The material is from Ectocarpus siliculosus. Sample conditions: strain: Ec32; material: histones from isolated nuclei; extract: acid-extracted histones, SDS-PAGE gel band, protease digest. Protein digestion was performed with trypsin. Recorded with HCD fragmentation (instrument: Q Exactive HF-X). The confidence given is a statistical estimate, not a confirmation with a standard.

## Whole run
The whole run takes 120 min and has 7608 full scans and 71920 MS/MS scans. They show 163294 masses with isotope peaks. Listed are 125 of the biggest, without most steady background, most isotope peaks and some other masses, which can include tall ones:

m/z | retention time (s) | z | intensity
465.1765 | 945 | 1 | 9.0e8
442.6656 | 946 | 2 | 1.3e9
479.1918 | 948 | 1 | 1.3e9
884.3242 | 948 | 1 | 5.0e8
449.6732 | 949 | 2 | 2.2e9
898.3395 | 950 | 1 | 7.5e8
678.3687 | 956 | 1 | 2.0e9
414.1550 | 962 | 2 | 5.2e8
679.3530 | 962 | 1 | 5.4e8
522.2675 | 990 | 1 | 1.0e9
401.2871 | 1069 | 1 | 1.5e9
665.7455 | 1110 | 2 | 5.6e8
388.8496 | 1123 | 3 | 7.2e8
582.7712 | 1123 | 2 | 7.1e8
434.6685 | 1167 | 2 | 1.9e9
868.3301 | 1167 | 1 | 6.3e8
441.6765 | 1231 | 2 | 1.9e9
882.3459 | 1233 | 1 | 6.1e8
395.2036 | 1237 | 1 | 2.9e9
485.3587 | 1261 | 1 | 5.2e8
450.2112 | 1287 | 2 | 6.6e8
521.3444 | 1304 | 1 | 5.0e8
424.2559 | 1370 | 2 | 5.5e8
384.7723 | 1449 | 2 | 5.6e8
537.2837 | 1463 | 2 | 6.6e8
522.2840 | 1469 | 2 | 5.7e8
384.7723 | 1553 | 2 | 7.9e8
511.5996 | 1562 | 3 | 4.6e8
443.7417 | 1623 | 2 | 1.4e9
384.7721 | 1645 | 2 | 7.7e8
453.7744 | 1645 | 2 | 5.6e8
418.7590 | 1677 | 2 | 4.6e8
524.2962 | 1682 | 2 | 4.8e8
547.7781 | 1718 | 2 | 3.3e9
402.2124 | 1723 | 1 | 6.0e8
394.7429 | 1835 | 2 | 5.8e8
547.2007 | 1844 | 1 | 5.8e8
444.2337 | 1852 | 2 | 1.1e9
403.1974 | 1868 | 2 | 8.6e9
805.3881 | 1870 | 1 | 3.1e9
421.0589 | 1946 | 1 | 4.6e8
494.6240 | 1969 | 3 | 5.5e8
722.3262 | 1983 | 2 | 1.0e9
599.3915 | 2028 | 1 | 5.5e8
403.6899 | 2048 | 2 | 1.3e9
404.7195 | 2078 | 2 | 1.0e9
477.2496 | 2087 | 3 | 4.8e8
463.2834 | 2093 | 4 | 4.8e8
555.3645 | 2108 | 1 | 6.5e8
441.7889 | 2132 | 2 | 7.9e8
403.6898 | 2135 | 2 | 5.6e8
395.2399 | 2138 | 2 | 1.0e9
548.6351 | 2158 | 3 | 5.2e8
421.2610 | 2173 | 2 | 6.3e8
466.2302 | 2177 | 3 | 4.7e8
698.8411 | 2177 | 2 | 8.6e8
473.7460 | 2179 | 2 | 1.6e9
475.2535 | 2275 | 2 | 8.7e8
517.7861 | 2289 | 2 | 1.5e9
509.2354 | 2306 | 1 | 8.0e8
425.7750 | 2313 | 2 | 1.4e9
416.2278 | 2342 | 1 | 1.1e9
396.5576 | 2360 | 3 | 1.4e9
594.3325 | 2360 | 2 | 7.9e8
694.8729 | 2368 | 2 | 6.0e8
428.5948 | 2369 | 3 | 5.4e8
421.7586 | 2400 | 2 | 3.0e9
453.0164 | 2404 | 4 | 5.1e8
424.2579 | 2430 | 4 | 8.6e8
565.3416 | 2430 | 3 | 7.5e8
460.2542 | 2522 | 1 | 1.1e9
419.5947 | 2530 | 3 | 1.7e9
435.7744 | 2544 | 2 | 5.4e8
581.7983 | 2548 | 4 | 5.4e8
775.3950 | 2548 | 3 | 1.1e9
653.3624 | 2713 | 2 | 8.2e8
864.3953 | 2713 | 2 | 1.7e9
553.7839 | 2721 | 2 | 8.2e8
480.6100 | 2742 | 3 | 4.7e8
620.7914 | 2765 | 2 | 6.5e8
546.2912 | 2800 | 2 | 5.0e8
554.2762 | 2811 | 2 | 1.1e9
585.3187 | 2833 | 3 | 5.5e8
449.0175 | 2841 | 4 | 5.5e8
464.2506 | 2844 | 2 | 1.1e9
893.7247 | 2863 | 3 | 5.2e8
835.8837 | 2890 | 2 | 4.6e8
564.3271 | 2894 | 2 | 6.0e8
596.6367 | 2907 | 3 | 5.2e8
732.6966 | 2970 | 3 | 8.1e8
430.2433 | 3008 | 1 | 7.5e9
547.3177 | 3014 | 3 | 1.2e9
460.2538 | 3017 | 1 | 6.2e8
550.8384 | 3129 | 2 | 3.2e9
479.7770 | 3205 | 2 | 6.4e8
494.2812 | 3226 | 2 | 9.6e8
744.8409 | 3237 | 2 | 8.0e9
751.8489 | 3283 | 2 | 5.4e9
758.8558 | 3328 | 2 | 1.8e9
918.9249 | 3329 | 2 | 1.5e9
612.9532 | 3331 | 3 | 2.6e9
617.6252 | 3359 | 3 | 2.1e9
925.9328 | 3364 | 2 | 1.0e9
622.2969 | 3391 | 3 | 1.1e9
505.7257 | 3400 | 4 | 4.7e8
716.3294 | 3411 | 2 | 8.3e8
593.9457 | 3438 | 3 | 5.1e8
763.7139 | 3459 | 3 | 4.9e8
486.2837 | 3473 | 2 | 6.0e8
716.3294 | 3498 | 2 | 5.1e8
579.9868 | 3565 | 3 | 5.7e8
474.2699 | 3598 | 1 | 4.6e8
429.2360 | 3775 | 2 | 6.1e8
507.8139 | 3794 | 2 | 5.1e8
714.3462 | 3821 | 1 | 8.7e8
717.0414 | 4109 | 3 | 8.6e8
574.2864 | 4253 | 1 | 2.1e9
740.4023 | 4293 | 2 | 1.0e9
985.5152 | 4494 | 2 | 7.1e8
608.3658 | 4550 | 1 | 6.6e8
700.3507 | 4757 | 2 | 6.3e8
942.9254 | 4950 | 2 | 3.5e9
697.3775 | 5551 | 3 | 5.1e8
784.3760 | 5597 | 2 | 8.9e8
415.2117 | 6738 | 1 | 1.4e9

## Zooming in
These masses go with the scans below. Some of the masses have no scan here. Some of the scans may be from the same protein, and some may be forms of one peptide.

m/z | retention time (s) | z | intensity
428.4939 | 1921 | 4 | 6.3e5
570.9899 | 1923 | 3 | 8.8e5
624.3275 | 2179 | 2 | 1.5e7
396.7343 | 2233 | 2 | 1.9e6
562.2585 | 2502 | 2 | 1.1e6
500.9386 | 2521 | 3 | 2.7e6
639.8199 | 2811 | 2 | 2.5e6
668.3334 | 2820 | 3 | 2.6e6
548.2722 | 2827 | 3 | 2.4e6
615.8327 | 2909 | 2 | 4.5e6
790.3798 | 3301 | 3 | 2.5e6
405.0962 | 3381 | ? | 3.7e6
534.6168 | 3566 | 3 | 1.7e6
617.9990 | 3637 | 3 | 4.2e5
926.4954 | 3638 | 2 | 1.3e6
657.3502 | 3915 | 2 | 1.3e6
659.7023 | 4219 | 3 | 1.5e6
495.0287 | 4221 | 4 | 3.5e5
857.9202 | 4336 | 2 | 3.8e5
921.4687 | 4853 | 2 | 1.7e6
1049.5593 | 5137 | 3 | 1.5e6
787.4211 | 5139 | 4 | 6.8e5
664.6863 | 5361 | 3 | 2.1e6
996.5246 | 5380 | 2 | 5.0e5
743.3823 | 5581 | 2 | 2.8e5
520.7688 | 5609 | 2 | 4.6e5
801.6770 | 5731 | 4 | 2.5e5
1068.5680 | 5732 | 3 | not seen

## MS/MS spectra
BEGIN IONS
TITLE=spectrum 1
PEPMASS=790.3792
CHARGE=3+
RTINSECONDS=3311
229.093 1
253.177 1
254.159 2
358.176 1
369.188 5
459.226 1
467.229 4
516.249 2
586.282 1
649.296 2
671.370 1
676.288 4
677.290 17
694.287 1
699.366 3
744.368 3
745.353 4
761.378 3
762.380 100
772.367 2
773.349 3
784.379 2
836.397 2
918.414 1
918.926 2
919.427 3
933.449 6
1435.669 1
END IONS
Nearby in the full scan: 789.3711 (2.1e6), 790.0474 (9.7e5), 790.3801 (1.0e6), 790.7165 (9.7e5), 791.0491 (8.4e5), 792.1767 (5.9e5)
Candidates, best first:
  QGM(+15.99)SPEEAFKQ(+0.98)SSESITGPITK 0.25
  GGEGKSRGFGFVNFEEHESAVK isolated at M+1 0.10
  Q(+0.98)GM(+15.99)SPEEAFKQSSESITGPITK 0.05
Source protein: Acetohydroxy-acid reductoisomerase (Esi_0021_0135, D7FQZ4), if the peptide is right
Fragment annotation (first sequence):
prec-H2O³⁺ 784.379

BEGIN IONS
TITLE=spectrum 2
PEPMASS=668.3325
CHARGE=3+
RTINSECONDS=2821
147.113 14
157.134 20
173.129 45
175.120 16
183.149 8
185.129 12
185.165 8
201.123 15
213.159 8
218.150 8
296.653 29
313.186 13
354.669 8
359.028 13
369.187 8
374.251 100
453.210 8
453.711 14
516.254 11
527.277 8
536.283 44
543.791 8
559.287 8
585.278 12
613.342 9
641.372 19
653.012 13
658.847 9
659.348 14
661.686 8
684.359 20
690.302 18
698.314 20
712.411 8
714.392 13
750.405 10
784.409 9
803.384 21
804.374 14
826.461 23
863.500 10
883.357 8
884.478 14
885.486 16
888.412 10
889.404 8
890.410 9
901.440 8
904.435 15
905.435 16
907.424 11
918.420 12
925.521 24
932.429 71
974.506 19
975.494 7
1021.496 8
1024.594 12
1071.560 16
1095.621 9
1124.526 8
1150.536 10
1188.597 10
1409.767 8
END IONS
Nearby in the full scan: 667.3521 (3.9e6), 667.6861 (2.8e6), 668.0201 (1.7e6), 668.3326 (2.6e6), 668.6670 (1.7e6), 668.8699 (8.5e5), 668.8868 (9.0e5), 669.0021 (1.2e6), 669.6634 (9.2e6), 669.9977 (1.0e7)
Candidates, best first:
  TVN(+0.98)GSGINASFAVHQDVTGK 0.45
  TVNGSGIN(+0.98)ASFAVHQDVTGK 0.10
Source protein: Acetohydroxy-acid reductoisomerase (Esi_0021_0135, D7FQZ4), if the peptide is right
Fragment annotation (first sequence):
y1 147.113
y7 784.409
y11 1188.597
b2 201.123
a2 173.129

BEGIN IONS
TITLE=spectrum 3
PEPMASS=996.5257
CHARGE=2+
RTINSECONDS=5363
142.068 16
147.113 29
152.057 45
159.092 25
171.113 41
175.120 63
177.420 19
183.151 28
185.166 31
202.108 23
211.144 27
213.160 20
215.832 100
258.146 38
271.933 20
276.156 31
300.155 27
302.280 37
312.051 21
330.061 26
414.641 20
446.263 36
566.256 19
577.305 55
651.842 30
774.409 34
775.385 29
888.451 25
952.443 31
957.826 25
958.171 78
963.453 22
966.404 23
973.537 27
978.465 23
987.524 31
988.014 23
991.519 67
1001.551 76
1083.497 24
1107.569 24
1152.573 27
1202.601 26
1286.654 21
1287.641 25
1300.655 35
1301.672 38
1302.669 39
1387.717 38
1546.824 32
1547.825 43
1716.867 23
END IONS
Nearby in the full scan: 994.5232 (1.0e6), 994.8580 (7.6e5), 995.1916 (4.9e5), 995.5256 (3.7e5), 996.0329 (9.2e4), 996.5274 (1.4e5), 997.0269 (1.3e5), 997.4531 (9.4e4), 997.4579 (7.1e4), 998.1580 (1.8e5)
Candidates, best first:
  GGRDLFELLPTAFEGIEK 0.90
Source protein: Acetohydroxy-acid reductoisomerase (Esi_0021_0135, D7FQZ4)
Fragment annotation:
y1 147.113
y2 276.156
y4 446.263
y9 991.519
b7 775.385
b8 888.451
b9 1001.551
b16 1716.867
y2-H2O 258.146
prec-H2O²⁺ 987.524
prec-NH3²⁺ 988.014
EGI internal 300.155

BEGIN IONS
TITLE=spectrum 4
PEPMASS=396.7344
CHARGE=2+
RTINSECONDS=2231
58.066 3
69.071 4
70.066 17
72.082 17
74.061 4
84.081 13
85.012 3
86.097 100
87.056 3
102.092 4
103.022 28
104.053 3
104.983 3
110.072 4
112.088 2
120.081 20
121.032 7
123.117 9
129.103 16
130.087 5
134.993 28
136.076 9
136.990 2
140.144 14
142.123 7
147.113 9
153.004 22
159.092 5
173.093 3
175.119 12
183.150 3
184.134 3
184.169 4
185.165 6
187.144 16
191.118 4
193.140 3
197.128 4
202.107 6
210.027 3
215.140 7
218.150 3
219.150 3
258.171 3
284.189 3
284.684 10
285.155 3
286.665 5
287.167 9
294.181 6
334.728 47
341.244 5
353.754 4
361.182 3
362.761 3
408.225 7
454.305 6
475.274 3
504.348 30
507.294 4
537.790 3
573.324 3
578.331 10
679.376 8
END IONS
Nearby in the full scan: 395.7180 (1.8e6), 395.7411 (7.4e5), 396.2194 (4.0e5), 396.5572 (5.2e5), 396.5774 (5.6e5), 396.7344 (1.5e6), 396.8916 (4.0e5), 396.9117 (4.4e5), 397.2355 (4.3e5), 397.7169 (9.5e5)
Candidates, best first: unidentified

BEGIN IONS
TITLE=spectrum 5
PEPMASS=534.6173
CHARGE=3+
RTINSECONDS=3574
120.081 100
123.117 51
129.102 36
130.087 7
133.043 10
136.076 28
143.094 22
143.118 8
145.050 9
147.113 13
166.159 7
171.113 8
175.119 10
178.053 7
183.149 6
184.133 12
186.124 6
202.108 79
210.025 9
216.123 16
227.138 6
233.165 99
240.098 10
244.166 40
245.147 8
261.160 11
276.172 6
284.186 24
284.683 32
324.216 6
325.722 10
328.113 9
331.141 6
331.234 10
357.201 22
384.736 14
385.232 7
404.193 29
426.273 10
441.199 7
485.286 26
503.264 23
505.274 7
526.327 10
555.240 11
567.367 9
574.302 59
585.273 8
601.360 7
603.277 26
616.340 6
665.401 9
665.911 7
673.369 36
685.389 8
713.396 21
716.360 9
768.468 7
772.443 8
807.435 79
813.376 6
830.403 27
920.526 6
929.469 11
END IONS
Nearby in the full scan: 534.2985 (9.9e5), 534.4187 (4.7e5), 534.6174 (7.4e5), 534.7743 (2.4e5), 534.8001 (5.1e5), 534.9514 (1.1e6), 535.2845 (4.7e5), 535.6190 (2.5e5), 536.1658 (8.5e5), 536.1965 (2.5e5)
Candidates, best first:
  KFPDDINVVAVC(+57.02)PK 0.99
Source protein: Acetohydroxy-acid reductoisomerase (Esi_0021_0135, D7FQZ4)
Fragment annotation:
y1 147.113
y2 244.166
y3 404.193
y4 503.264
y5 574.302
y6 673.369
y7 772.443
b2 276.172
b5 603.277
b6 716.360
b7 830.403
b8 929.469
y1-H2O 129.102
y1-NH3 130.087
y2-NH3 227.138
b7-NH3 813.376
PDD internal 328.113
AVC(+57.02) internal 331.141
INVV internal 426.273
PDDI internal 441.199
PDDIN internal 555.240
immonium F 120.081
immonium C(cam) 133.043

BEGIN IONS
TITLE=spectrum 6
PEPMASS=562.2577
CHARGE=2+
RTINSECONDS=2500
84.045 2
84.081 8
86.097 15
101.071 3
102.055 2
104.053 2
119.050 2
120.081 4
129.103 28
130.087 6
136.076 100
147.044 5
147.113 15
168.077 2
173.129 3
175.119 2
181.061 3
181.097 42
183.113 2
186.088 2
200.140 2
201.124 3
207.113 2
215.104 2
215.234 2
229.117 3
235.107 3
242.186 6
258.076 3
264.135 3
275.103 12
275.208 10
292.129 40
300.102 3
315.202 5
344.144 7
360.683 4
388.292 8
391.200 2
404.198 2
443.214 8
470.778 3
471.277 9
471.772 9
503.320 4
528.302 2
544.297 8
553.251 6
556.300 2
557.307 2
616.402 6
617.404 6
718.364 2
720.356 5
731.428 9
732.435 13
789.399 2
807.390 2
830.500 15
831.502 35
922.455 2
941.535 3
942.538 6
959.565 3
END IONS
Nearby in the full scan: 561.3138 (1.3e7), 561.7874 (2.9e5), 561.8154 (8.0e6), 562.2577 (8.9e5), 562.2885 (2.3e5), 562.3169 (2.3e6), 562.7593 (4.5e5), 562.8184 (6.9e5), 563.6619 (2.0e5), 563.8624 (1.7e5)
Candidates, best first:
  QGMSPEEAFK 0.90
Source protein: Acetohydroxy-acid reductoisomerase (Esi_0021_0135, D7FQZ4)
Fragment annotation:
y1 147.113
y6 720.356
y6²⁺ 360.683
y7 807.390
y7²⁺ 404.198
b2 186.088
y1-H2O 129.103
y1-NH3 130.087
b2-H2O 168.077
b3-NH3 300.102
a1 101.071
prec-H2O²⁺ 553.251
immonium E-H2O 84.045
immonium K-NH3 84.081
immonium E 102.055
immonium M 104.053
immonium F 120.081
Another precursor seems to contribute: YQVDIDLKK [z=2] - y2 275.208, b2 292.129, y3 388.292, b3 391.200, y4 503.320, y5 616.402, y6 731.428, y7 830.500

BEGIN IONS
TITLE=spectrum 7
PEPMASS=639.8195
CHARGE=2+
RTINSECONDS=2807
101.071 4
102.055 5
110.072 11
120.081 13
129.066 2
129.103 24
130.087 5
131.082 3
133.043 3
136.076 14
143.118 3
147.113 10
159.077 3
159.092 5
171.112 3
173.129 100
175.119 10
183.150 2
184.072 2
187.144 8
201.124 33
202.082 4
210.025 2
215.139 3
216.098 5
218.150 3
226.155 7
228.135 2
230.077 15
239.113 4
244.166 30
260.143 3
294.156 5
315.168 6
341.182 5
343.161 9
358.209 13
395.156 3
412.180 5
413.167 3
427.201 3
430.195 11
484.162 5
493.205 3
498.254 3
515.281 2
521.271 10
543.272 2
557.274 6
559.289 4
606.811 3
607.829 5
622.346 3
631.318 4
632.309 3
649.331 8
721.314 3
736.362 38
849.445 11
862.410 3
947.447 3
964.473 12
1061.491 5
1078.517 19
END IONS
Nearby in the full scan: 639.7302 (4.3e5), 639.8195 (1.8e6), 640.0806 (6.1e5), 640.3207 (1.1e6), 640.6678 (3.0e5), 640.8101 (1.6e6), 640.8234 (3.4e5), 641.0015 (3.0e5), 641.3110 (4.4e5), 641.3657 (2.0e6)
Candidates, best first:
  SLNDLSQYNPK 0.99
Source protein: Eukaryotic rRNA processing (Esi_0004_0088, D8LMB6)
Fragment annotation:
y1 147.113
y2 244.166
y3 358.209
y4 521.271
y5 649.331
y6 736.362
y7 849.445
y8 964.473
y9 1078.517
b2 201.124
b3 315.168
b4 430.195
b5 543.272
y1-H2O 129.103
y1-NH3 130.087
y2-H2O 226.155
y3-NH3 341.182
y5-NH3 632.309
y8-NH3 947.447
y9-NH3 1061.491
b4-H2O 412.180
b4-NH3 413.167
a2 173.129
a5 515.281
ND-CO internal 202.082
SQ internal 216.098
LN internal 228.135
ND internal 230.077
LND internal 343.161
SQYN internal 493.205
immonium Q 101.071
immonium Y 136.076

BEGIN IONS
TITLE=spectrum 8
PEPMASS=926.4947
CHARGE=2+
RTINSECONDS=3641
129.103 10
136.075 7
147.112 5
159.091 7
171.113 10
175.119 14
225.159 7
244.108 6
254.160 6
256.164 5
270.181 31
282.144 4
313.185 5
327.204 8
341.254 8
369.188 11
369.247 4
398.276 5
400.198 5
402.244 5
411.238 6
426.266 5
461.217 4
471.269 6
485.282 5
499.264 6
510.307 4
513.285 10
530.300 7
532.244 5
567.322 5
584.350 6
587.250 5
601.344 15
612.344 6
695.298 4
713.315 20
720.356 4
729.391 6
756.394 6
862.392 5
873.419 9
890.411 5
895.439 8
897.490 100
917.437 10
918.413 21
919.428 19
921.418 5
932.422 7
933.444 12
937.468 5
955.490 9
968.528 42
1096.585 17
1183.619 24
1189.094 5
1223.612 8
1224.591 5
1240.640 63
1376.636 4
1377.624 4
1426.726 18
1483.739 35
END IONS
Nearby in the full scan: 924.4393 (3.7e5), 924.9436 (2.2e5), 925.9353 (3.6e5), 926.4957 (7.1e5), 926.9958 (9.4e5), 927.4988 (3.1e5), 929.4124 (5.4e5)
Candidates, best first:
  IGVVGWGSQAPAQAQNIR 0.99
Source protein: Acetohydroxy-acid reductoisomerase (Esi_0021_0135, D7FQZ4)
Fragment annotation:
y1 175.119
y3 402.244
y4 530.300
y5 601.344
y6 729.391
y8 897.490
y9 968.528
y10 1096.585
y11 1183.619
y12 1240.640
y13 1426.726
y14 1483.739
b2 171.113
b3 270.181
b4 369.247
b5 426.266
b6 612.344
b8 756.394
b10 955.490
y4-NH3 513.285
y12-NH3 1223.612
a4 341.254
a5 398.276
GW internal 244.108
GVV internal 256.164
GVVG internal 313.185
VGWG internal 400.198
immonium W 159.091

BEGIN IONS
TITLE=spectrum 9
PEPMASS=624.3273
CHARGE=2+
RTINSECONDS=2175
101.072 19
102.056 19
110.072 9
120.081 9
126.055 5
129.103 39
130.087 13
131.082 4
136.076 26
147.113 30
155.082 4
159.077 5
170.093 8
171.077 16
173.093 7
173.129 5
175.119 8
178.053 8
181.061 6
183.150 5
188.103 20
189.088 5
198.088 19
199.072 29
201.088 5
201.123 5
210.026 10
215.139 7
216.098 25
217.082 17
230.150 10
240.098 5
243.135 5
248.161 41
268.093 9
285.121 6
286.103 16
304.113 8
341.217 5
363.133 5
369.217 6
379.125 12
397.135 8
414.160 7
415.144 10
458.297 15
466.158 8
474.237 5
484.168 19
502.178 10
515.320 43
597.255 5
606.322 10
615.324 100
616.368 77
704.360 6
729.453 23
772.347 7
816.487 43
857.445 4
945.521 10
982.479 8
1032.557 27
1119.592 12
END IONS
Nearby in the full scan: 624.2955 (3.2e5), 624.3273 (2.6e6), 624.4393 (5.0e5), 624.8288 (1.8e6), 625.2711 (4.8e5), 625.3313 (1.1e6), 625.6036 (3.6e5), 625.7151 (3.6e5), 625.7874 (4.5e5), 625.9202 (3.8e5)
Candidates, best first:
  QSSESITGPITK 0.99
Source protein: Acetohydroxy-acid reductoisomerase (Esi_0021_0135, D7FQZ4)
Fragment annotation:
y1 147.113
y2 248.161
y4 458.297
y5 515.320
y6 616.368
y7 729.453
y8 816.487
y9 945.521
y10 1032.557
y11 1119.592
b2 216.098
y1-H2O 129.103
y1-NH3 130.087
y2-H2O 230.150
b2-H2O 198.088
b2-NH3 199.072
b3-H2O 285.121
b3-NH3 286.103
b4-H2O 414.160
b4-NH3 415.144
b5-NH3 502.178
b8-H2O 772.347
b10-H2O 982.479
a1 101.072
a2 188.103
prec-H2O²⁺ 615.324
TG-CO internal 131.082
GP internal 155.082
TG internal 159.077
SI-CO internal 173.129
SE-CO internal 189.088
SI internal 201.123
IT internal 215.139
SE internal 217.082
SSE internal 304.113
ITGP internal 369.217
immonium E 102.056

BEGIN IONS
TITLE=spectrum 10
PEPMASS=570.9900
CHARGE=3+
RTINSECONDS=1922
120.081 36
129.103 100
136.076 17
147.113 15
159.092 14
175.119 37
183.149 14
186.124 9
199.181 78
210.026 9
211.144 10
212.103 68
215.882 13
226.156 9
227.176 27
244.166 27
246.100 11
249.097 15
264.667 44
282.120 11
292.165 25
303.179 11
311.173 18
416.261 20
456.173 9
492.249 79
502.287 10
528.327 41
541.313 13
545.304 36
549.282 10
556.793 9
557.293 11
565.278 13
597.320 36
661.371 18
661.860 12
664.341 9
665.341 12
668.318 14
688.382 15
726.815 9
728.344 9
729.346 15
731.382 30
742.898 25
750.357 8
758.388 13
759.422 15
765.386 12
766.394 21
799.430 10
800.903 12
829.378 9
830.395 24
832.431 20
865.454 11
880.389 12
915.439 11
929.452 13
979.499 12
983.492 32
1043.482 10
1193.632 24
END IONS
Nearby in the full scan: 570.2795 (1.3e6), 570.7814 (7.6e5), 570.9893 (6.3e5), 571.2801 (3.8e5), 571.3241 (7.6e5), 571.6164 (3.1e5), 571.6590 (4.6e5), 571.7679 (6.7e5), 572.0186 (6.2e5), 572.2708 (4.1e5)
Candidates, best first:
  IIYKPLPQDDPKQR 0.99
Source protein: UDP-glucuronic acid decarboxylase 1 (Esi_0915_0001, D7G8T6)
Fragment annotation:
y1 175.119
y2 303.179
y4 528.327
y4²⁺ 264.667
y6 758.388
y8 983.492
y8²⁺ 492.249
y10 1193.632
y10²⁺ 597.320
y11²⁺ 661.371
y12²⁺ 742.898
b2 227.176
a2 199.181
PQDD internal 456.173
immonium Y 136.076
Another precursor seems to contribute: GSHHGDRFEEDGKTWELQR [z=4] - b3 282.120, y3 416.261, y4 545.304, y5 731.382, y6 832.431

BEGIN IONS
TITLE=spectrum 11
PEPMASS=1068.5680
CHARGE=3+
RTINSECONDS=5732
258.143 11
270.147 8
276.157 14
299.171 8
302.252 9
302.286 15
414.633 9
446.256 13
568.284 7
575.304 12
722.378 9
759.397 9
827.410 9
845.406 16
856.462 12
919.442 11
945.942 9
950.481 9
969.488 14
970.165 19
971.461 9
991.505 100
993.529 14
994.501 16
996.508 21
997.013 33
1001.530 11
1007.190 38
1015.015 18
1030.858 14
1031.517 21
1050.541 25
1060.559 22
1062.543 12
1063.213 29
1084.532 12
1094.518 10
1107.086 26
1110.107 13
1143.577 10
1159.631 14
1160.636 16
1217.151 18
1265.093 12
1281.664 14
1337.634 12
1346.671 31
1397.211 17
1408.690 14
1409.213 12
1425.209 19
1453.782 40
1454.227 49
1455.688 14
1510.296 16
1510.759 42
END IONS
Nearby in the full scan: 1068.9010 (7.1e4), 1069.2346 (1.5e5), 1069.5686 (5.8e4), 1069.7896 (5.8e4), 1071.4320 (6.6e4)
Compared with scan 3, the neutral mass is about 1211.65 Da heavier. Shared peaks include that scan's y2, y4 and y9.
Candidates, best first:
  IALGGTEEDVVKGGRDLFELLPTAFEGIEK 0.90
Source protein: Acetohydroxy-acid reductoisomerase (Esi_0021_0135, D7FQZ4)
Fragment annotation:
y2 276.157
y4 446.256
y5 575.304
y6 722.378
y9 991.505
y18²⁺ 996.508
y19²⁺ 1060.559
y20²⁺ 1110.107
y21²⁺ 1159.631
y22²⁺ 1217.151
y23²⁺ 1281.664
y26²⁺ 1425.209
y27³⁺ 969.488
y28²⁺ 1510.296
y28³⁺ 1007.190
y29³⁺ 1030.858
b11 1084.532
b20²⁺ 1050.541
b21²⁺ 1107.086
y2-H2O 258.143
prec-H2O³⁺ 1062.543
ALGG internal 299.171
y18²⁺+i 997.013

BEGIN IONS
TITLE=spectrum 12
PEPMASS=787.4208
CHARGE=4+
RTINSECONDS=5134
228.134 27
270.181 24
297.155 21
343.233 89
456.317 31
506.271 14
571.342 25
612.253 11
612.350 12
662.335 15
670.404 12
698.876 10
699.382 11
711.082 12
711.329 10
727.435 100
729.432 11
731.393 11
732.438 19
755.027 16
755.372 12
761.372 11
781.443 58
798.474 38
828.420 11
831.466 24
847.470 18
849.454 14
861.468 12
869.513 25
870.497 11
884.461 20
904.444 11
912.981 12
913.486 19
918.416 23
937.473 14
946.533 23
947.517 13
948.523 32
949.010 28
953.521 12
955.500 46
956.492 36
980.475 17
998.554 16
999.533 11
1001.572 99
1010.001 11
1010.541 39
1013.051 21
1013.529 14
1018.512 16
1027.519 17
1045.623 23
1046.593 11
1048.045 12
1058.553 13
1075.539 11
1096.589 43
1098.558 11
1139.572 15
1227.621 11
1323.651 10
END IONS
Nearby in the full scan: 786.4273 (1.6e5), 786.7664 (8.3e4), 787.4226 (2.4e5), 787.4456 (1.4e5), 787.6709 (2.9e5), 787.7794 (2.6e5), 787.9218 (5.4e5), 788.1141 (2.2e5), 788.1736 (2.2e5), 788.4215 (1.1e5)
Relative to scan 8, this peptide measures about 1294.68 Da heavier. The peaks in common include that scan's b3, b6 and b10.
Candidates, best first:
  IGVVGWGSQAPAQAQNIRDSLEAAGVDIPVK 0.99
Source protein: Acetohydroxy-acid reductoisomerase (Esi_0021_0135, D7FQZ4)
Fragment annotation:
y3 343.233
y4 456.317
y5 571.342
y6 670.404
y7 727.435
y8 798.474
y9 869.513
y10 998.554
y17²⁺ 912.981
y18²⁺ 948.523
y20²⁺ 1048.045
y21²⁺ 1096.589
y21³⁺ 731.393
b3 270.181
b6 612.350
b9 884.461
b10 955.500
b20²⁺ 1018.512
b22²⁺ 1139.572
y8-NH3 781.443
b10-H2O 937.473
b20-NH3²⁺ 1010.001
NI internal 228.134
QAP internal 297.155
y17²⁺+i 913.486

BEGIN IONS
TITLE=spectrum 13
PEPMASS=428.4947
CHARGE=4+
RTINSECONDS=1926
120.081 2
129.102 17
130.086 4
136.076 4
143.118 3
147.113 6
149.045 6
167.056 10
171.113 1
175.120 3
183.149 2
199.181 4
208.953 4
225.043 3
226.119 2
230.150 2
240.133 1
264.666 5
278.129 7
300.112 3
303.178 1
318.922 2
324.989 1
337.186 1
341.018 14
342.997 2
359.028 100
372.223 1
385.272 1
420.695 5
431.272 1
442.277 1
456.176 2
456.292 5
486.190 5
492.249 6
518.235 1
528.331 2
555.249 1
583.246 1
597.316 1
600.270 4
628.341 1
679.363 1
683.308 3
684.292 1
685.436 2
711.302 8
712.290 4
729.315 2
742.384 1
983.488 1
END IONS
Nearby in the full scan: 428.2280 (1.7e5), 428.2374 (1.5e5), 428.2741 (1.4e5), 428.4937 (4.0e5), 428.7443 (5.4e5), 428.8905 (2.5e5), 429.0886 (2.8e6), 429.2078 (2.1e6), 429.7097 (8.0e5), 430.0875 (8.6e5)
The same neutral mass as scan 10, at another charge and at about the same time. Recurring here: that scan's y1, y2, y4, y4²⁺, y8, y8²⁺ and y10²⁺.
Candidates, best first:
  IIYKPLPQDDPKQR 0.90
Source protein: UDP-glucuronic acid decarboxylase 1 (Esi_0915_0001, D7G8T6)
Fragment annotation:
y1 175.120
y2 303.178
y3 431.272
y4 528.331
y4²⁺ 264.666
y8 983.488
y8²⁺ 492.249
y10²⁺ 597.316
b3-H2O 372.223
a2 199.181
immonium Y 136.076

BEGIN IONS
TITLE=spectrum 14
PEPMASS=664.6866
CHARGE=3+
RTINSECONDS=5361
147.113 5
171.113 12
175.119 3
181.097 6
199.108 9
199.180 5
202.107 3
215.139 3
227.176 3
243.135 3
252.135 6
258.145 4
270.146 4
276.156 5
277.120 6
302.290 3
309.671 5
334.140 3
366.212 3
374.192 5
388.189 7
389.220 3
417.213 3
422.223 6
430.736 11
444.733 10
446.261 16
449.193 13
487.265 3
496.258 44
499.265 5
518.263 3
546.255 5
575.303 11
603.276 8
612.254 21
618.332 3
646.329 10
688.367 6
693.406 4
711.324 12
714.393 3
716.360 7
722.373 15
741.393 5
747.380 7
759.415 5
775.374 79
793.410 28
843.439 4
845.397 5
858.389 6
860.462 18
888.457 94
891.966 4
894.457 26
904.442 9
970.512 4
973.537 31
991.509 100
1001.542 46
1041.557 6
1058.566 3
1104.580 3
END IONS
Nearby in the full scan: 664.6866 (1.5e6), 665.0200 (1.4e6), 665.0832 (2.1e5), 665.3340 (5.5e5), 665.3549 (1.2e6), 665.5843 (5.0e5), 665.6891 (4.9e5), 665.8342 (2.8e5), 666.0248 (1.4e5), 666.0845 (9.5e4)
The same neutral mass as scan 3, at another charge and at about the same time. Shared peaks include scan 3's b7, b8, b9, y1, y2, y4 and y9.
Candidates, best first:
  GGRDLFELLPTAFEGIEK 0.99
Source protein: Acetohydroxy-acid reductoisomerase (Esi_0021_0135, D7FQZ4)
Fragment annotation:
y1 147.113
y2 276.156
y4 446.261
y5 575.303
y6 722.373
y7 793.410
y8 894.457
y9 991.509
y9²⁺ 496.258
b5 499.265
b6 646.329
b7 775.374
b7²⁺ 388.189
b8 888.457
b8²⁺ 444.733
b9 1001.542
y2-H2O 258.145
a6 618.332
a7 747.380
a8 860.462
GI internal 171.113
PT-H2O internal 181.097
PT internal 199.108
LL-CO internal 199.180
EL-CO internal 215.139
LL internal 227.176
EL internal 243.135
PTA-H2O internal 252.135
PTA internal 270.146
FE internal 277.120
FEG internal 334.140
PTAF internal 417.213
PTAFE internal 546.255
PTAFEG internal 603.276

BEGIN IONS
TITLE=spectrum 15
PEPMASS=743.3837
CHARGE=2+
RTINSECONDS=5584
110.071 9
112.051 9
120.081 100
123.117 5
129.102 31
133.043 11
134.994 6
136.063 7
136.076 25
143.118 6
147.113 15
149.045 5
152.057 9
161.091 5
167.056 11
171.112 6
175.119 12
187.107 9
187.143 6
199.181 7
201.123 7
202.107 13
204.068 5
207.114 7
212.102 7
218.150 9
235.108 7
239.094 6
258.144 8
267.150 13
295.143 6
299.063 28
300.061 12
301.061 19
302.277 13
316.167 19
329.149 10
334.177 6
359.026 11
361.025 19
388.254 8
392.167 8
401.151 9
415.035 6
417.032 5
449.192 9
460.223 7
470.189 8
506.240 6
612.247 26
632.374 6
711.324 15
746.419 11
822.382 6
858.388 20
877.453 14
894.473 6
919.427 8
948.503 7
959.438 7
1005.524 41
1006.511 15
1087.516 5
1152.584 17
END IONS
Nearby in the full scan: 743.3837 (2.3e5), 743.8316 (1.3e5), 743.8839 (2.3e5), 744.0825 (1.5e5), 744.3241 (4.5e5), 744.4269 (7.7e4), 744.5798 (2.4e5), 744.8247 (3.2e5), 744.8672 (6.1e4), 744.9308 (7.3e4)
Candidates, best first:
  VSFFGAMNMLGLAK 0.99
Source protein: UDP-glucuronic acid decarboxylase 1 (Esi_0915_0001, D7G8T6)
Fragment annotation:
y1 147.113
y2 218.150
y4 388.254
y6 632.374
y7 746.419
y8 877.453
y9 948.503
y10 1005.524
y11 1152.584
b2 187.107
b3 334.177
y1-H2O 129.102
y2-NH3 201.123
b3-H2O 316.167
immonium F 120.081

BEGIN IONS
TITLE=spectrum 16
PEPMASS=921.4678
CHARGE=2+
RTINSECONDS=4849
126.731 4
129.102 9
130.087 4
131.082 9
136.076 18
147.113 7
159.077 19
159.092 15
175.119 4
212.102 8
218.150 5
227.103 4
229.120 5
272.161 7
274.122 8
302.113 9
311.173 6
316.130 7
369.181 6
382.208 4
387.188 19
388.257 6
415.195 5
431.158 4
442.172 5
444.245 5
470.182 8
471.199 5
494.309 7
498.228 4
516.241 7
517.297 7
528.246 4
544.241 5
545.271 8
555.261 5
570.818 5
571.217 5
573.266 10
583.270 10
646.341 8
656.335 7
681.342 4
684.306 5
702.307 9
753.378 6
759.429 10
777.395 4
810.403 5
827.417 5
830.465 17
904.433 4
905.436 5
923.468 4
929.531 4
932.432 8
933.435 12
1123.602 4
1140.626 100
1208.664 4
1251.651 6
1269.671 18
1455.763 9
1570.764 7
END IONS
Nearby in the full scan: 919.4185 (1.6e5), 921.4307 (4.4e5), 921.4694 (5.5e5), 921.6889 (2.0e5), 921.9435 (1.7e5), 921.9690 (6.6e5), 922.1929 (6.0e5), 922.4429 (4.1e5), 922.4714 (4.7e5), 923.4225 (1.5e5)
Candidates, best first:
  SALDWEPNVALEEGLAK 0.99
Source protein: UDP-glucuronic acid decarboxylase 1 (Esi_0915_0001, D7G8T6)
Fragment annotation:
y1 147.113
y2 218.150
y4 388.257
y5 517.297
y6 646.341
y7 759.429
y8 830.465
y9 929.531
y11 1140.626
y11²⁺ 570.818
y12 1269.671
y13 1455.763
y14 1570.764
b2 159.077
b3 272.161
b4 387.188
b5 573.266
b6 702.307
y1-H2O 129.102
y1-NH3 130.087
y11-NH3 1123.602
y12-H2O 1251.651
b4-H2O 369.181
b5-H2O 555.261
b6-H2O 684.306
a2 131.082
a5 545.271
PN internal 212.102
EP internal 227.103
LD internal 229.120
DW-CO internal 274.122
DW internal 302.113
PNV internal 311.173
WE internal 316.130
PNVA internal 382.208
DWE internal 431.158
LDWE internal 544.241
immonium W 159.092

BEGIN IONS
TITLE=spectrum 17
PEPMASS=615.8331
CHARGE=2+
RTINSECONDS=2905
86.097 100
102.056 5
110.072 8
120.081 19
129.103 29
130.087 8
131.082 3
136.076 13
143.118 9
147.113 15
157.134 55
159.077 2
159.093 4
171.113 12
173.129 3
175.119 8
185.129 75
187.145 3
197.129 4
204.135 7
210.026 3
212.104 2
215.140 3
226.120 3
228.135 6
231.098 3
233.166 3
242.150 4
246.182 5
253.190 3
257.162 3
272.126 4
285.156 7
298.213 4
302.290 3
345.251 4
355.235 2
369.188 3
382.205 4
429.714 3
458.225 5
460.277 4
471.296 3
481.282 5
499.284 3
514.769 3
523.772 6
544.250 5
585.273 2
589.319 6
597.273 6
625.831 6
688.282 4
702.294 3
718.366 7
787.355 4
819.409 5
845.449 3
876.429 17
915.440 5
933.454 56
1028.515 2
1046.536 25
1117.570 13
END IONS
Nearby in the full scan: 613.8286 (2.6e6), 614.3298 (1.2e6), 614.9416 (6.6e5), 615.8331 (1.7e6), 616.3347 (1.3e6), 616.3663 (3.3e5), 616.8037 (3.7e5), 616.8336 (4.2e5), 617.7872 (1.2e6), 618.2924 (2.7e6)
Candidates, best first:
  IALGGTEEDVVK 0.99
Source protein: Acetohydroxy-acid reductoisomerase (Esi_0021_0135, D7FQZ4)
Fragment annotation:
y1 147.113
y2 246.182
y3 345.251
y4 460.277
y5 589.319
y6 718.366
y7 819.409
y8 876.429
y9 933.454
y10 1046.536
y10²⁺ 523.772
y11 1117.570
b2 185.129
b3 298.213
b4 355.235
y1-H2O 129.103
y1-NH3 130.087
y8-H2O²⁺ 429.714
y9-H2O 915.440
y9-H2O²⁺ 458.225
y10-H2O 1028.515
y10-H2O²⁺ 514.769
a2 157.134
GT-CO internal 131.082
LG-CO internal 143.118
GT internal 159.077
LG internal 171.113
LGG internal 228.135
TE internal 231.098
ALG internal 242.150
immonium L/I 86.097
immonium E 102.056

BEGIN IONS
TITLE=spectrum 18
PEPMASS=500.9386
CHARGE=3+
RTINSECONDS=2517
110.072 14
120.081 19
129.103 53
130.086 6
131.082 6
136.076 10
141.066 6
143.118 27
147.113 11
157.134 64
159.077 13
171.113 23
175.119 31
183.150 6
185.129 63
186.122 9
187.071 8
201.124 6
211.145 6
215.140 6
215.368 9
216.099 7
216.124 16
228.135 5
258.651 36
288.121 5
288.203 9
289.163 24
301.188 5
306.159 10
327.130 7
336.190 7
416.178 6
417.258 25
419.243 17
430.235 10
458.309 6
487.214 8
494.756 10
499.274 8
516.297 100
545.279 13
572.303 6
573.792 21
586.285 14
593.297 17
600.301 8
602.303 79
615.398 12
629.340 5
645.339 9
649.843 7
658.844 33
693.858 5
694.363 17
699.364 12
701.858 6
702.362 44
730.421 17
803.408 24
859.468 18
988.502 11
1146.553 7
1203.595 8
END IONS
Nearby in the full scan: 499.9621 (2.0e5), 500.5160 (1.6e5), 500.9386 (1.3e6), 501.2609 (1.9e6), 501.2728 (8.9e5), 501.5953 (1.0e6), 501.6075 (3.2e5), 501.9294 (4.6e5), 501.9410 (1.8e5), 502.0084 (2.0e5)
Relative to scan 17, this peptide measures about 270.14 Da heavier. Shared peaks include scan 17's b2. Shifted by that mass: that scan's y1 to 417.258 (y4 here), y3 to 615.398 (y6 here), y4 to 730.421 (y7 here), y5 to 859.468 (y8 here), y6 to 988.502 (y9 here).
Candidates, best first:
  IALGGTEEDVVKGGR 0.99
Source protein: Acetohydroxy-acid reductoisomerase (Esi_0021_0135, D7FQZ4)
Fragment annotation:
y1 175.119
y3 289.163
y4 417.258
y6 615.398
y7 730.421
y8 859.468
y8²⁺ 430.235
y9 988.502
y9²⁺ 494.756
y10²⁺ 545.279
y11²⁺ 573.792
y12 1203.595
y12²⁺ 602.303
y13²⁺ 658.844
y14²⁺ 694.363
b2 185.129
y12-H2O²⁺ 593.297
y13-H2O²⁺ 649.843
a2 157.134
GT-CO internal 131.082
GT-H2O internal 141.066
GT internal 159.077
KG internal 186.122
GGT internal 216.099
GTE internal 288.121
Another precursor seems to contribute: VAGKDDITGEPLMR [z=3] - b2 171.113, b3 228.135, y2 306.159, y3 419.243, y4 516.297, b6 586.285, y5 645.339, b7 699.364, y6 702.362, y7 803.408, y10 1146.553

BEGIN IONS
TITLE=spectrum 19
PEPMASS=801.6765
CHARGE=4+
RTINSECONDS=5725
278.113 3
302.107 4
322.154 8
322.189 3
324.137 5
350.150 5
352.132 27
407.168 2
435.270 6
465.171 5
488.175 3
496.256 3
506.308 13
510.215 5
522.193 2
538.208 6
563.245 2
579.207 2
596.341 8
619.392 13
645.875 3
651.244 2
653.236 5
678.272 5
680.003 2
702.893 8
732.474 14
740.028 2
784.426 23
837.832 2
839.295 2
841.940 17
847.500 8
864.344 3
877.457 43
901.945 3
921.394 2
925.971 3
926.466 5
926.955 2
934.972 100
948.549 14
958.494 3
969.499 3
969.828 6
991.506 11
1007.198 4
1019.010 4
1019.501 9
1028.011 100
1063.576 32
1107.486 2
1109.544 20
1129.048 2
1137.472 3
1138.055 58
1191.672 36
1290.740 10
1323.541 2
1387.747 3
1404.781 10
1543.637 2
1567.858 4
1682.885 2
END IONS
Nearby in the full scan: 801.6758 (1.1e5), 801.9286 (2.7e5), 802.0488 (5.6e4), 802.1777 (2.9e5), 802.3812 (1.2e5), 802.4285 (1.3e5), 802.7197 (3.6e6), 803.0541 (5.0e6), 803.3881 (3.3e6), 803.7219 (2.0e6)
The same neutral mass as scan 11, in a different charge state and at about the same time. Shared peaks include that scan's y9, y27³⁺ and y28³⁺.
Candidates, best first:
  IALGGTEEDVVKGGRDLFELLPTAFEGIEK 0.60
Source protein: Acetohydroxy-acid reductoisomerase (Esi_0021_0135, D7FQZ4), if the peptide is right
Fragment annotation:
y9 991.506
y9²⁺ 496.256
y27³⁺ 969.499
y28³⁺ 1007.198
y27³⁺+i 969.828

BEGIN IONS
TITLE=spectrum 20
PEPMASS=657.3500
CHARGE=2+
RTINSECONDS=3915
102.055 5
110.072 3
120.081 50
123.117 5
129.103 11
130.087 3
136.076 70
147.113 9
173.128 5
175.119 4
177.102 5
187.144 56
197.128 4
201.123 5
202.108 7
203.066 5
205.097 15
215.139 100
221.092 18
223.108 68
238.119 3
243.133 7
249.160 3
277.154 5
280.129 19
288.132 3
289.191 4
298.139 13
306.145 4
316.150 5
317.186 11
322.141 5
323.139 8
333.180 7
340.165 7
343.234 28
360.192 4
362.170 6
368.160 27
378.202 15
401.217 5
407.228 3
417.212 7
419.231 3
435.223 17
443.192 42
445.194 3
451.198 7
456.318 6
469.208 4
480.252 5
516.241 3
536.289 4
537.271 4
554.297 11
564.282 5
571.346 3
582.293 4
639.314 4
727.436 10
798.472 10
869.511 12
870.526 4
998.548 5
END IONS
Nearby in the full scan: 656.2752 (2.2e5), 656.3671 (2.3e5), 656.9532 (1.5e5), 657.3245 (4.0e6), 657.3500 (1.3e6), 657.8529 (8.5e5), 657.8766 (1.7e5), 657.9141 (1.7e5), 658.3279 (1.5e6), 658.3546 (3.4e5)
Relative to scan 12, the neutral mass is about 1832.97 Da lighter. Recurring here: scan 12's y3, y4, y5, y7, y8, y9 and y10.
Candidates, best first:
  DSLEAAGVDIPVK 0.90
Source protein: Acetohydroxy-acid reductoisomerase (Esi_0021_0135, D7FQZ4)
Fragment annotation:
y1 147.113
y3 343.234
y4 456.318
y5 571.346
y7 727.436
y8 798.472
y9 869.511
y10 998.548
b2 203.066
b3 316.150
b4 445.194
y1-H2O 129.103
y1-NH3 130.087
b3-H2O 298.139
immonium E 102.055

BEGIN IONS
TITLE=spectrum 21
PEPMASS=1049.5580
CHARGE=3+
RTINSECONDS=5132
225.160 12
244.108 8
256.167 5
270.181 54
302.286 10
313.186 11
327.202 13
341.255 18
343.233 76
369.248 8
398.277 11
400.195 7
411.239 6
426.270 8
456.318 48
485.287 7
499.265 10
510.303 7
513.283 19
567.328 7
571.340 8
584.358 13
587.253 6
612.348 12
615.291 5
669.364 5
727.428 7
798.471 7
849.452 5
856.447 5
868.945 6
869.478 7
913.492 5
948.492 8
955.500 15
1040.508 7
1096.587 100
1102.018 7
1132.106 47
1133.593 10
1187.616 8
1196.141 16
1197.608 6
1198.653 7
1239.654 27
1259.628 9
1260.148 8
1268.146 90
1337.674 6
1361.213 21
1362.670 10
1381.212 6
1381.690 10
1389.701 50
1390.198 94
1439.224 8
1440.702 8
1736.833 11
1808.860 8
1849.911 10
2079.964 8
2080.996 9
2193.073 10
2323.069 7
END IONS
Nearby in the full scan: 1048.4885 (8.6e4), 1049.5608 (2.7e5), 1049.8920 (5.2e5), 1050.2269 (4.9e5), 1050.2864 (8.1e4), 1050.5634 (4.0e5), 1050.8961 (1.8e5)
The same neutral mass as scan 12, in a different charge state and at about the same time. The peaks in common include scan 12's b6, b10, y3, y4, y5, y7, y8 and y21²⁺.
Candidates, best first:
  IGVVGWGSQAPAQAQNIRDSLEAAGVDIPVK 0.90
Source protein: Acetohydroxy-acid reductoisomerase (Esi_0021_0135, D7FQZ4)
Fragment annotation:
y3 343.233
y4 456.318
y5 571.340
y7 727.428
y8 798.471
y12 1198.653
y21²⁺ 1096.587
y22²⁺ 1132.106
y23²⁺ 1196.141
y24²⁺ 1239.654
y25²⁺ 1268.146
y26²⁺ 1361.213
y27²⁺ 1389.701
y28²⁺ 1439.224
b3 270.181
b4 369.248
b5 426.270
b6 612.348
b7 669.364
b10 955.500
y6-NH3²⁺ 327.202
y23-NH3²⁺ 1187.616
y25-NH3²⁺ 1259.628
y27-NH3²⁺ 1381.212
b27-NH3²⁺ 1337.674
a4 341.255
a5 398.277
a6 584.358
GW internal 244.108
GVV internal 256.167
GVVG internal 313.186
VGWG internal 400.195
y27²⁺+i 1390.198

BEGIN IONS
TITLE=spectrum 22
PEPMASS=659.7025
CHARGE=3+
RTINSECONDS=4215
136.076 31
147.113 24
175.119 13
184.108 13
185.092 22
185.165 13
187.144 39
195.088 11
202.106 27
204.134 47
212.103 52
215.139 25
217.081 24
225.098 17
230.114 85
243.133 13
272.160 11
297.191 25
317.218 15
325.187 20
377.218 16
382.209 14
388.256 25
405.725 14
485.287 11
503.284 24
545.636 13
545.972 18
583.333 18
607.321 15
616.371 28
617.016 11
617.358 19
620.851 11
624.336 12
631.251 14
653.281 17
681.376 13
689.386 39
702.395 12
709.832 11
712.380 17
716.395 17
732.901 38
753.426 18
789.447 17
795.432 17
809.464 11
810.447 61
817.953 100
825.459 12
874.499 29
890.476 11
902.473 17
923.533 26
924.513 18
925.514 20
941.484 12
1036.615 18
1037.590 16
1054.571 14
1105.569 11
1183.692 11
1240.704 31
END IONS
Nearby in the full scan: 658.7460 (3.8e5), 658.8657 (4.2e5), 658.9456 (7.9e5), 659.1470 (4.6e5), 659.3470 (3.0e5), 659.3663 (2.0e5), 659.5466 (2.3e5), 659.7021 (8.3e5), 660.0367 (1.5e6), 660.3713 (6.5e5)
Candidates, best first:
  GATLGLSHGFLLGHLDALGK 0.99
Source protein: Acetohydroxy-acid reductoisomerase (Esi_0021_0135, D7FQZ4)
Fragment annotation:
y1 147.113
y2 204.134
y3 317.218
y4 388.256
y5 503.284
y6 616.371
y7 753.426
y7²⁺ 377.218
y8 810.447
y8²⁺ 405.725
y9 923.533
y10 1036.615
y11 1183.692
y12 1240.704
y12²⁺ 620.851
y13²⁺ 689.386
y14²⁺ 732.901
y15²⁺ 789.447
y16²⁺ 817.953
y17²⁺ 874.499
y18³⁺ 617.016
b3 230.114
b10 941.484
b11 1054.571
b14²⁺ 681.376
b16²⁺ 795.432
y11-H2O²⁺ 583.333
b3-H2O 212.103
b4-H2O 325.187
b5-H2O 382.209
TL-CO internal 187.144
HG internal 195.088
TL internal 215.139
SH internal 225.098
TLG internal 272.160

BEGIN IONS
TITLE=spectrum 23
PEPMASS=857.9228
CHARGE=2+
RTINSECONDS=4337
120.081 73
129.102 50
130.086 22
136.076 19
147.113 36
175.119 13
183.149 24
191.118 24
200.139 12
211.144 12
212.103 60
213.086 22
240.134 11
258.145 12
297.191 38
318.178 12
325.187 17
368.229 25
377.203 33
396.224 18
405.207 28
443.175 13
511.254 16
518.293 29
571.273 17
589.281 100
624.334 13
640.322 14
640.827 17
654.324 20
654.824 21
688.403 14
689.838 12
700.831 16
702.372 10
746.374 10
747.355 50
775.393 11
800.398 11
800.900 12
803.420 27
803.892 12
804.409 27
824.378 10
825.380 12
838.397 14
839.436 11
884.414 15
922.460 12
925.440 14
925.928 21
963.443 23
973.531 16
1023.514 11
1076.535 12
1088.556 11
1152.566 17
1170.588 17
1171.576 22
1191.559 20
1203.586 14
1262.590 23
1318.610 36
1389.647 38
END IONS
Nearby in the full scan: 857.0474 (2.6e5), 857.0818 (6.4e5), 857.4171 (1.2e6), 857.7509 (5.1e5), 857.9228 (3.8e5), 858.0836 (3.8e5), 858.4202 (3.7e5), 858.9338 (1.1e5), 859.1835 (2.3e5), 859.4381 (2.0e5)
Candidates, best first:
  GGPLADDDGLDAVLSGNK isolated at M+1 0.99
Source protein: Eukaryotic rRNA processing (Esi_0004_0088, D8LMB6)
Fragment annotation:
y1 147.113
y3 318.178
y4 405.207
y5 518.293
y7 688.403
y8 803.420
y10 973.531
y11 1088.556
y12 1203.586
y13 1318.610
y14 1389.647
y16²⁺ 800.398
b3 212.103
b4 325.187
b5 396.224
b6 511.254
y1-H2O 129.102
y1-NH3 130.086
a4 297.191
a5 368.229
LSG-H2O internal 240.134
LSG internal 258.145
y16²⁺+i 800.900

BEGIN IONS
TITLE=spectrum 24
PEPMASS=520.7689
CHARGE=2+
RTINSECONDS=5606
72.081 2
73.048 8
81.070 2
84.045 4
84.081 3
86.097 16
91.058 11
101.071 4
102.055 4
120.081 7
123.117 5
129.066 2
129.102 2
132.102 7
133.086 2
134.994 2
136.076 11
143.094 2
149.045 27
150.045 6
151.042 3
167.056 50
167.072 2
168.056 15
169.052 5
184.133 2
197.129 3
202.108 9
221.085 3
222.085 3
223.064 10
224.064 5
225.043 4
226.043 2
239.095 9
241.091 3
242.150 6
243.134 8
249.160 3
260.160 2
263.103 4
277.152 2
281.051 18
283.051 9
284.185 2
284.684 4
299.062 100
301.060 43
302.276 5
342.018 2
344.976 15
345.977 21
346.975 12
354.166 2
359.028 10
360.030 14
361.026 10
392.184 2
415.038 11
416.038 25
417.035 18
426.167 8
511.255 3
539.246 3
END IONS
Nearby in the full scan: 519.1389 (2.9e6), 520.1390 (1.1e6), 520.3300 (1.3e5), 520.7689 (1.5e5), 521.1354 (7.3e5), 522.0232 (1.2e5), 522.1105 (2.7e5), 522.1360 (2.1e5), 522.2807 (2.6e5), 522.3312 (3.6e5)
Candidates, best first:
  FDYILEQL 0.55
Source protein: Acetohydroxy-acid reductoisomerase (Esi_0021_0135, D7FQZ4), if the peptide is right
Fragment annotation:
y1 132.102
y2 260.160
b2 263.103
b3 426.167
b4 539.246
y2-H2O 242.150
y2-NH3 243.134
a4 511.255
immonium E-H2O 84.045
immonium L/I 86.097
immonium Q 101.071
immonium E 102.055
immonium F 120.081
immonium Y 136.076

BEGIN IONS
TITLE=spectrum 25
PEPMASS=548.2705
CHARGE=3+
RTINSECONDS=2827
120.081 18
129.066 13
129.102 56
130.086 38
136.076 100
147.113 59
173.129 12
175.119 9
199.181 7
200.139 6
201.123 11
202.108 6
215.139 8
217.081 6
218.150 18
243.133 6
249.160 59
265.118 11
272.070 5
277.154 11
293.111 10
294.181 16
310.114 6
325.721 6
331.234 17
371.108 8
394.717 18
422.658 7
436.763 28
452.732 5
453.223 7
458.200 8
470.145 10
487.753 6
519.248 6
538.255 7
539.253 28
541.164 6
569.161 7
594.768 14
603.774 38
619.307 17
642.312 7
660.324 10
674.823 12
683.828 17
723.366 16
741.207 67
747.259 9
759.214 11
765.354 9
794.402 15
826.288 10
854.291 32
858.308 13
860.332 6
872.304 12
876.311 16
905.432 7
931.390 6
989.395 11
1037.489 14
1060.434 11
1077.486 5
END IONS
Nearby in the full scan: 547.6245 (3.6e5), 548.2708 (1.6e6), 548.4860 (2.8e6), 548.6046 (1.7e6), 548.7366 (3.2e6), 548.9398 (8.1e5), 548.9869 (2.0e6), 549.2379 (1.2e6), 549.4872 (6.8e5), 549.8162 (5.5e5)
Candidates, best first:
  LYESLDQAGKDEFK 0.99
Source protein: Acetohydroxy-acid reductoisomerase (Esi_0021_0135, D7FQZ4)
Fragment annotation:
y1 147.113
y2 294.181
y4 538.255
y6 723.366
y7 794.402
y9 1037.489
y9²⁺ 519.248
y11²⁺ 619.307
y12²⁺ 683.828
y13²⁺ 765.354
b2 277.154
y1-H2O 129.102
y1-NH3 130.086
y8-NH3 905.432
y8-H2O²⁺ 452.732
y8-NH3²⁺ 453.223
y12-H2O²⁺ 674.823
a2 249.160
AG internal 129.066
SL-CO internal 173.129
SL internal 201.123
ES internal 217.081
YE-CO internal 265.118
YE internal 293.111
immonium F 120.081
immonium Y 136.076

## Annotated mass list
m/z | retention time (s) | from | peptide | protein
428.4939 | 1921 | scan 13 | IIYKPLPQDDPKQR | UDP-glucuronic acid decarboxylase 1 (D7G8T6)
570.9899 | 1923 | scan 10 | IIYKPLPQDDPKQR | UDP-glucuronic acid decarboxylase 1 (D7G8T6)
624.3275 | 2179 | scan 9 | QSSESITGPITK | Acetohydroxy-acid reductoisomerase (D7FQZ4)
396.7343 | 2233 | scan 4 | unassigned | -
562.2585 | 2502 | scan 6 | QGMSPEEAFK | Acetohydroxy-acid reductoisomerase (D7FQZ4)
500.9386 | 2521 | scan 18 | IALGGTEEDVVKGGR | Acetohydroxy-acid reductoisomerase (D7FQZ4)
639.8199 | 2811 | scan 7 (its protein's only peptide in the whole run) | SLNDLSQYNPK | Eukaryotic rRNA processing (D8LMB6) (rests on one peptide)
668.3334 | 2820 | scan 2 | TVN(+0.98)GSGINASFAVHQDVTGK (only a guess) | Acetohydroxy-acid reductoisomerase (D7FQZ4), if the peptide is right
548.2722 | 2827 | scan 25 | LYESLDQAGKDEFK | Acetohydroxy-acid reductoisomerase (D7FQZ4)
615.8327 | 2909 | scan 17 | IALGGTEEDVVK | Acetohydroxy-acid reductoisomerase (D7FQZ4)
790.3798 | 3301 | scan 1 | QGM(+15.99)SPEEAFKQ(+0.98)SSESITGPITK (only a guess) | Acetohydroxy-acid reductoisomerase (D7FQZ4), if the peptide is right
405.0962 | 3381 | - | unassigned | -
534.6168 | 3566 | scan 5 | KFPDDINVVAVC(+57.02)PK | Acetohydroxy-acid reductoisomerase (D7FQZ4)
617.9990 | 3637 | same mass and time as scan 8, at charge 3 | IGVVGWGSQAPAQAQNIR | Acetohydroxy-acid reductoisomerase (D7FQZ4)
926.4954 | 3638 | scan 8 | IGVVGWGSQAPAQAQNIR | Acetohydroxy-acid reductoisomerase (D7FQZ4)
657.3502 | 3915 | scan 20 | DSLEAAGVDIPVK | Acetohydroxy-acid reductoisomerase (D7FQZ4)
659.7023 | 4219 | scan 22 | GATLGLSHGFLLGHLDALGK | Acetohydroxy-acid reductoisomerase (D7FQZ4)
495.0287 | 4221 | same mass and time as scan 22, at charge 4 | GATLGLSHGFLLGHLDALGK | Acetohydroxy-acid reductoisomerase (D7FQZ4)
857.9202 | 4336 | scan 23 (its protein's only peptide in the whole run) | GGPLADDDGLDAVLSGNK isolated at M+1 | Eukaryotic rRNA processing (D8LMB6) (rests on one peptide)
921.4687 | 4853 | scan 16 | SALDWEPNVALEEGLAK | UDP-glucuronic acid decarboxylase 1 (D7G8T6)
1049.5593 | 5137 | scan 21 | IGVVGWGSQAPAQAQNIRDSLEAAGVDIPVK | Acetohydroxy-acid reductoisomerase (D7FQZ4)
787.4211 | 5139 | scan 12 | IGVVGWGSQAPAQAQNIRDSLEAAGVDIPVK | Acetohydroxy-acid reductoisomerase (D7FQZ4)
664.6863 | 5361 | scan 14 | GGRDLFELLPTAFEGIEK | Acetohydroxy-acid reductoisomerase (D7FQZ4)
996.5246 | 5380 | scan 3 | GGRDLFELLPTAFEGIEK | Acetohydroxy-acid reductoisomerase (D7FQZ4)
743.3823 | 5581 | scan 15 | VSFFGAMNMLGLAK | UDP-glucuronic acid decarboxylase 1 (D7G8T6)
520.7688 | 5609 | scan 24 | FDYILEQL (uncertain) | Acetohydroxy-acid reductoisomerase (D7FQZ4), if the peptide is right
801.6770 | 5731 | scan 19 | IALGGTEEDVVKGGRDLFELLPTAFEGIEK (uncertain) | Acetohydroxy-acid reductoisomerase (D7FQZ4), if the peptide is right
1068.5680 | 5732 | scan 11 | IALGGTEEDVVKGGRDLFELLPTAFEGIEK | Acetohydroxy-acid reductoisomerase (D7FQZ4)

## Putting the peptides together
- Scans 3, 5, 6, 8, 9, 11, 12, 14, 17, 18, 20, 21, 22 and 25: 12 peptides of Acetohydroxy-acid reductoisomerase (Esi_0021_0135, D7FQZ4). These scans cover residues 78-138, 199-232, 321-342 and 352-365 of its 566 residues. Scans 1, 2, 19 and 24 may belong here too.
- Scans 7 and 23: 2 peptides of Eukaryotic rRNA processing (Esi_0004_0088, D8LMB6). These scans cover residues 233-250 and 288-298 of its 331 residues.
- Scans 10, 13, 15 and 16: 3 peptides of UDP-glucuronic acid decarboxylase 1 (Esi_0915_0001, D7G8T6). These scans cover residues 18-31, 189-202 and 211-227 of its 275 residues.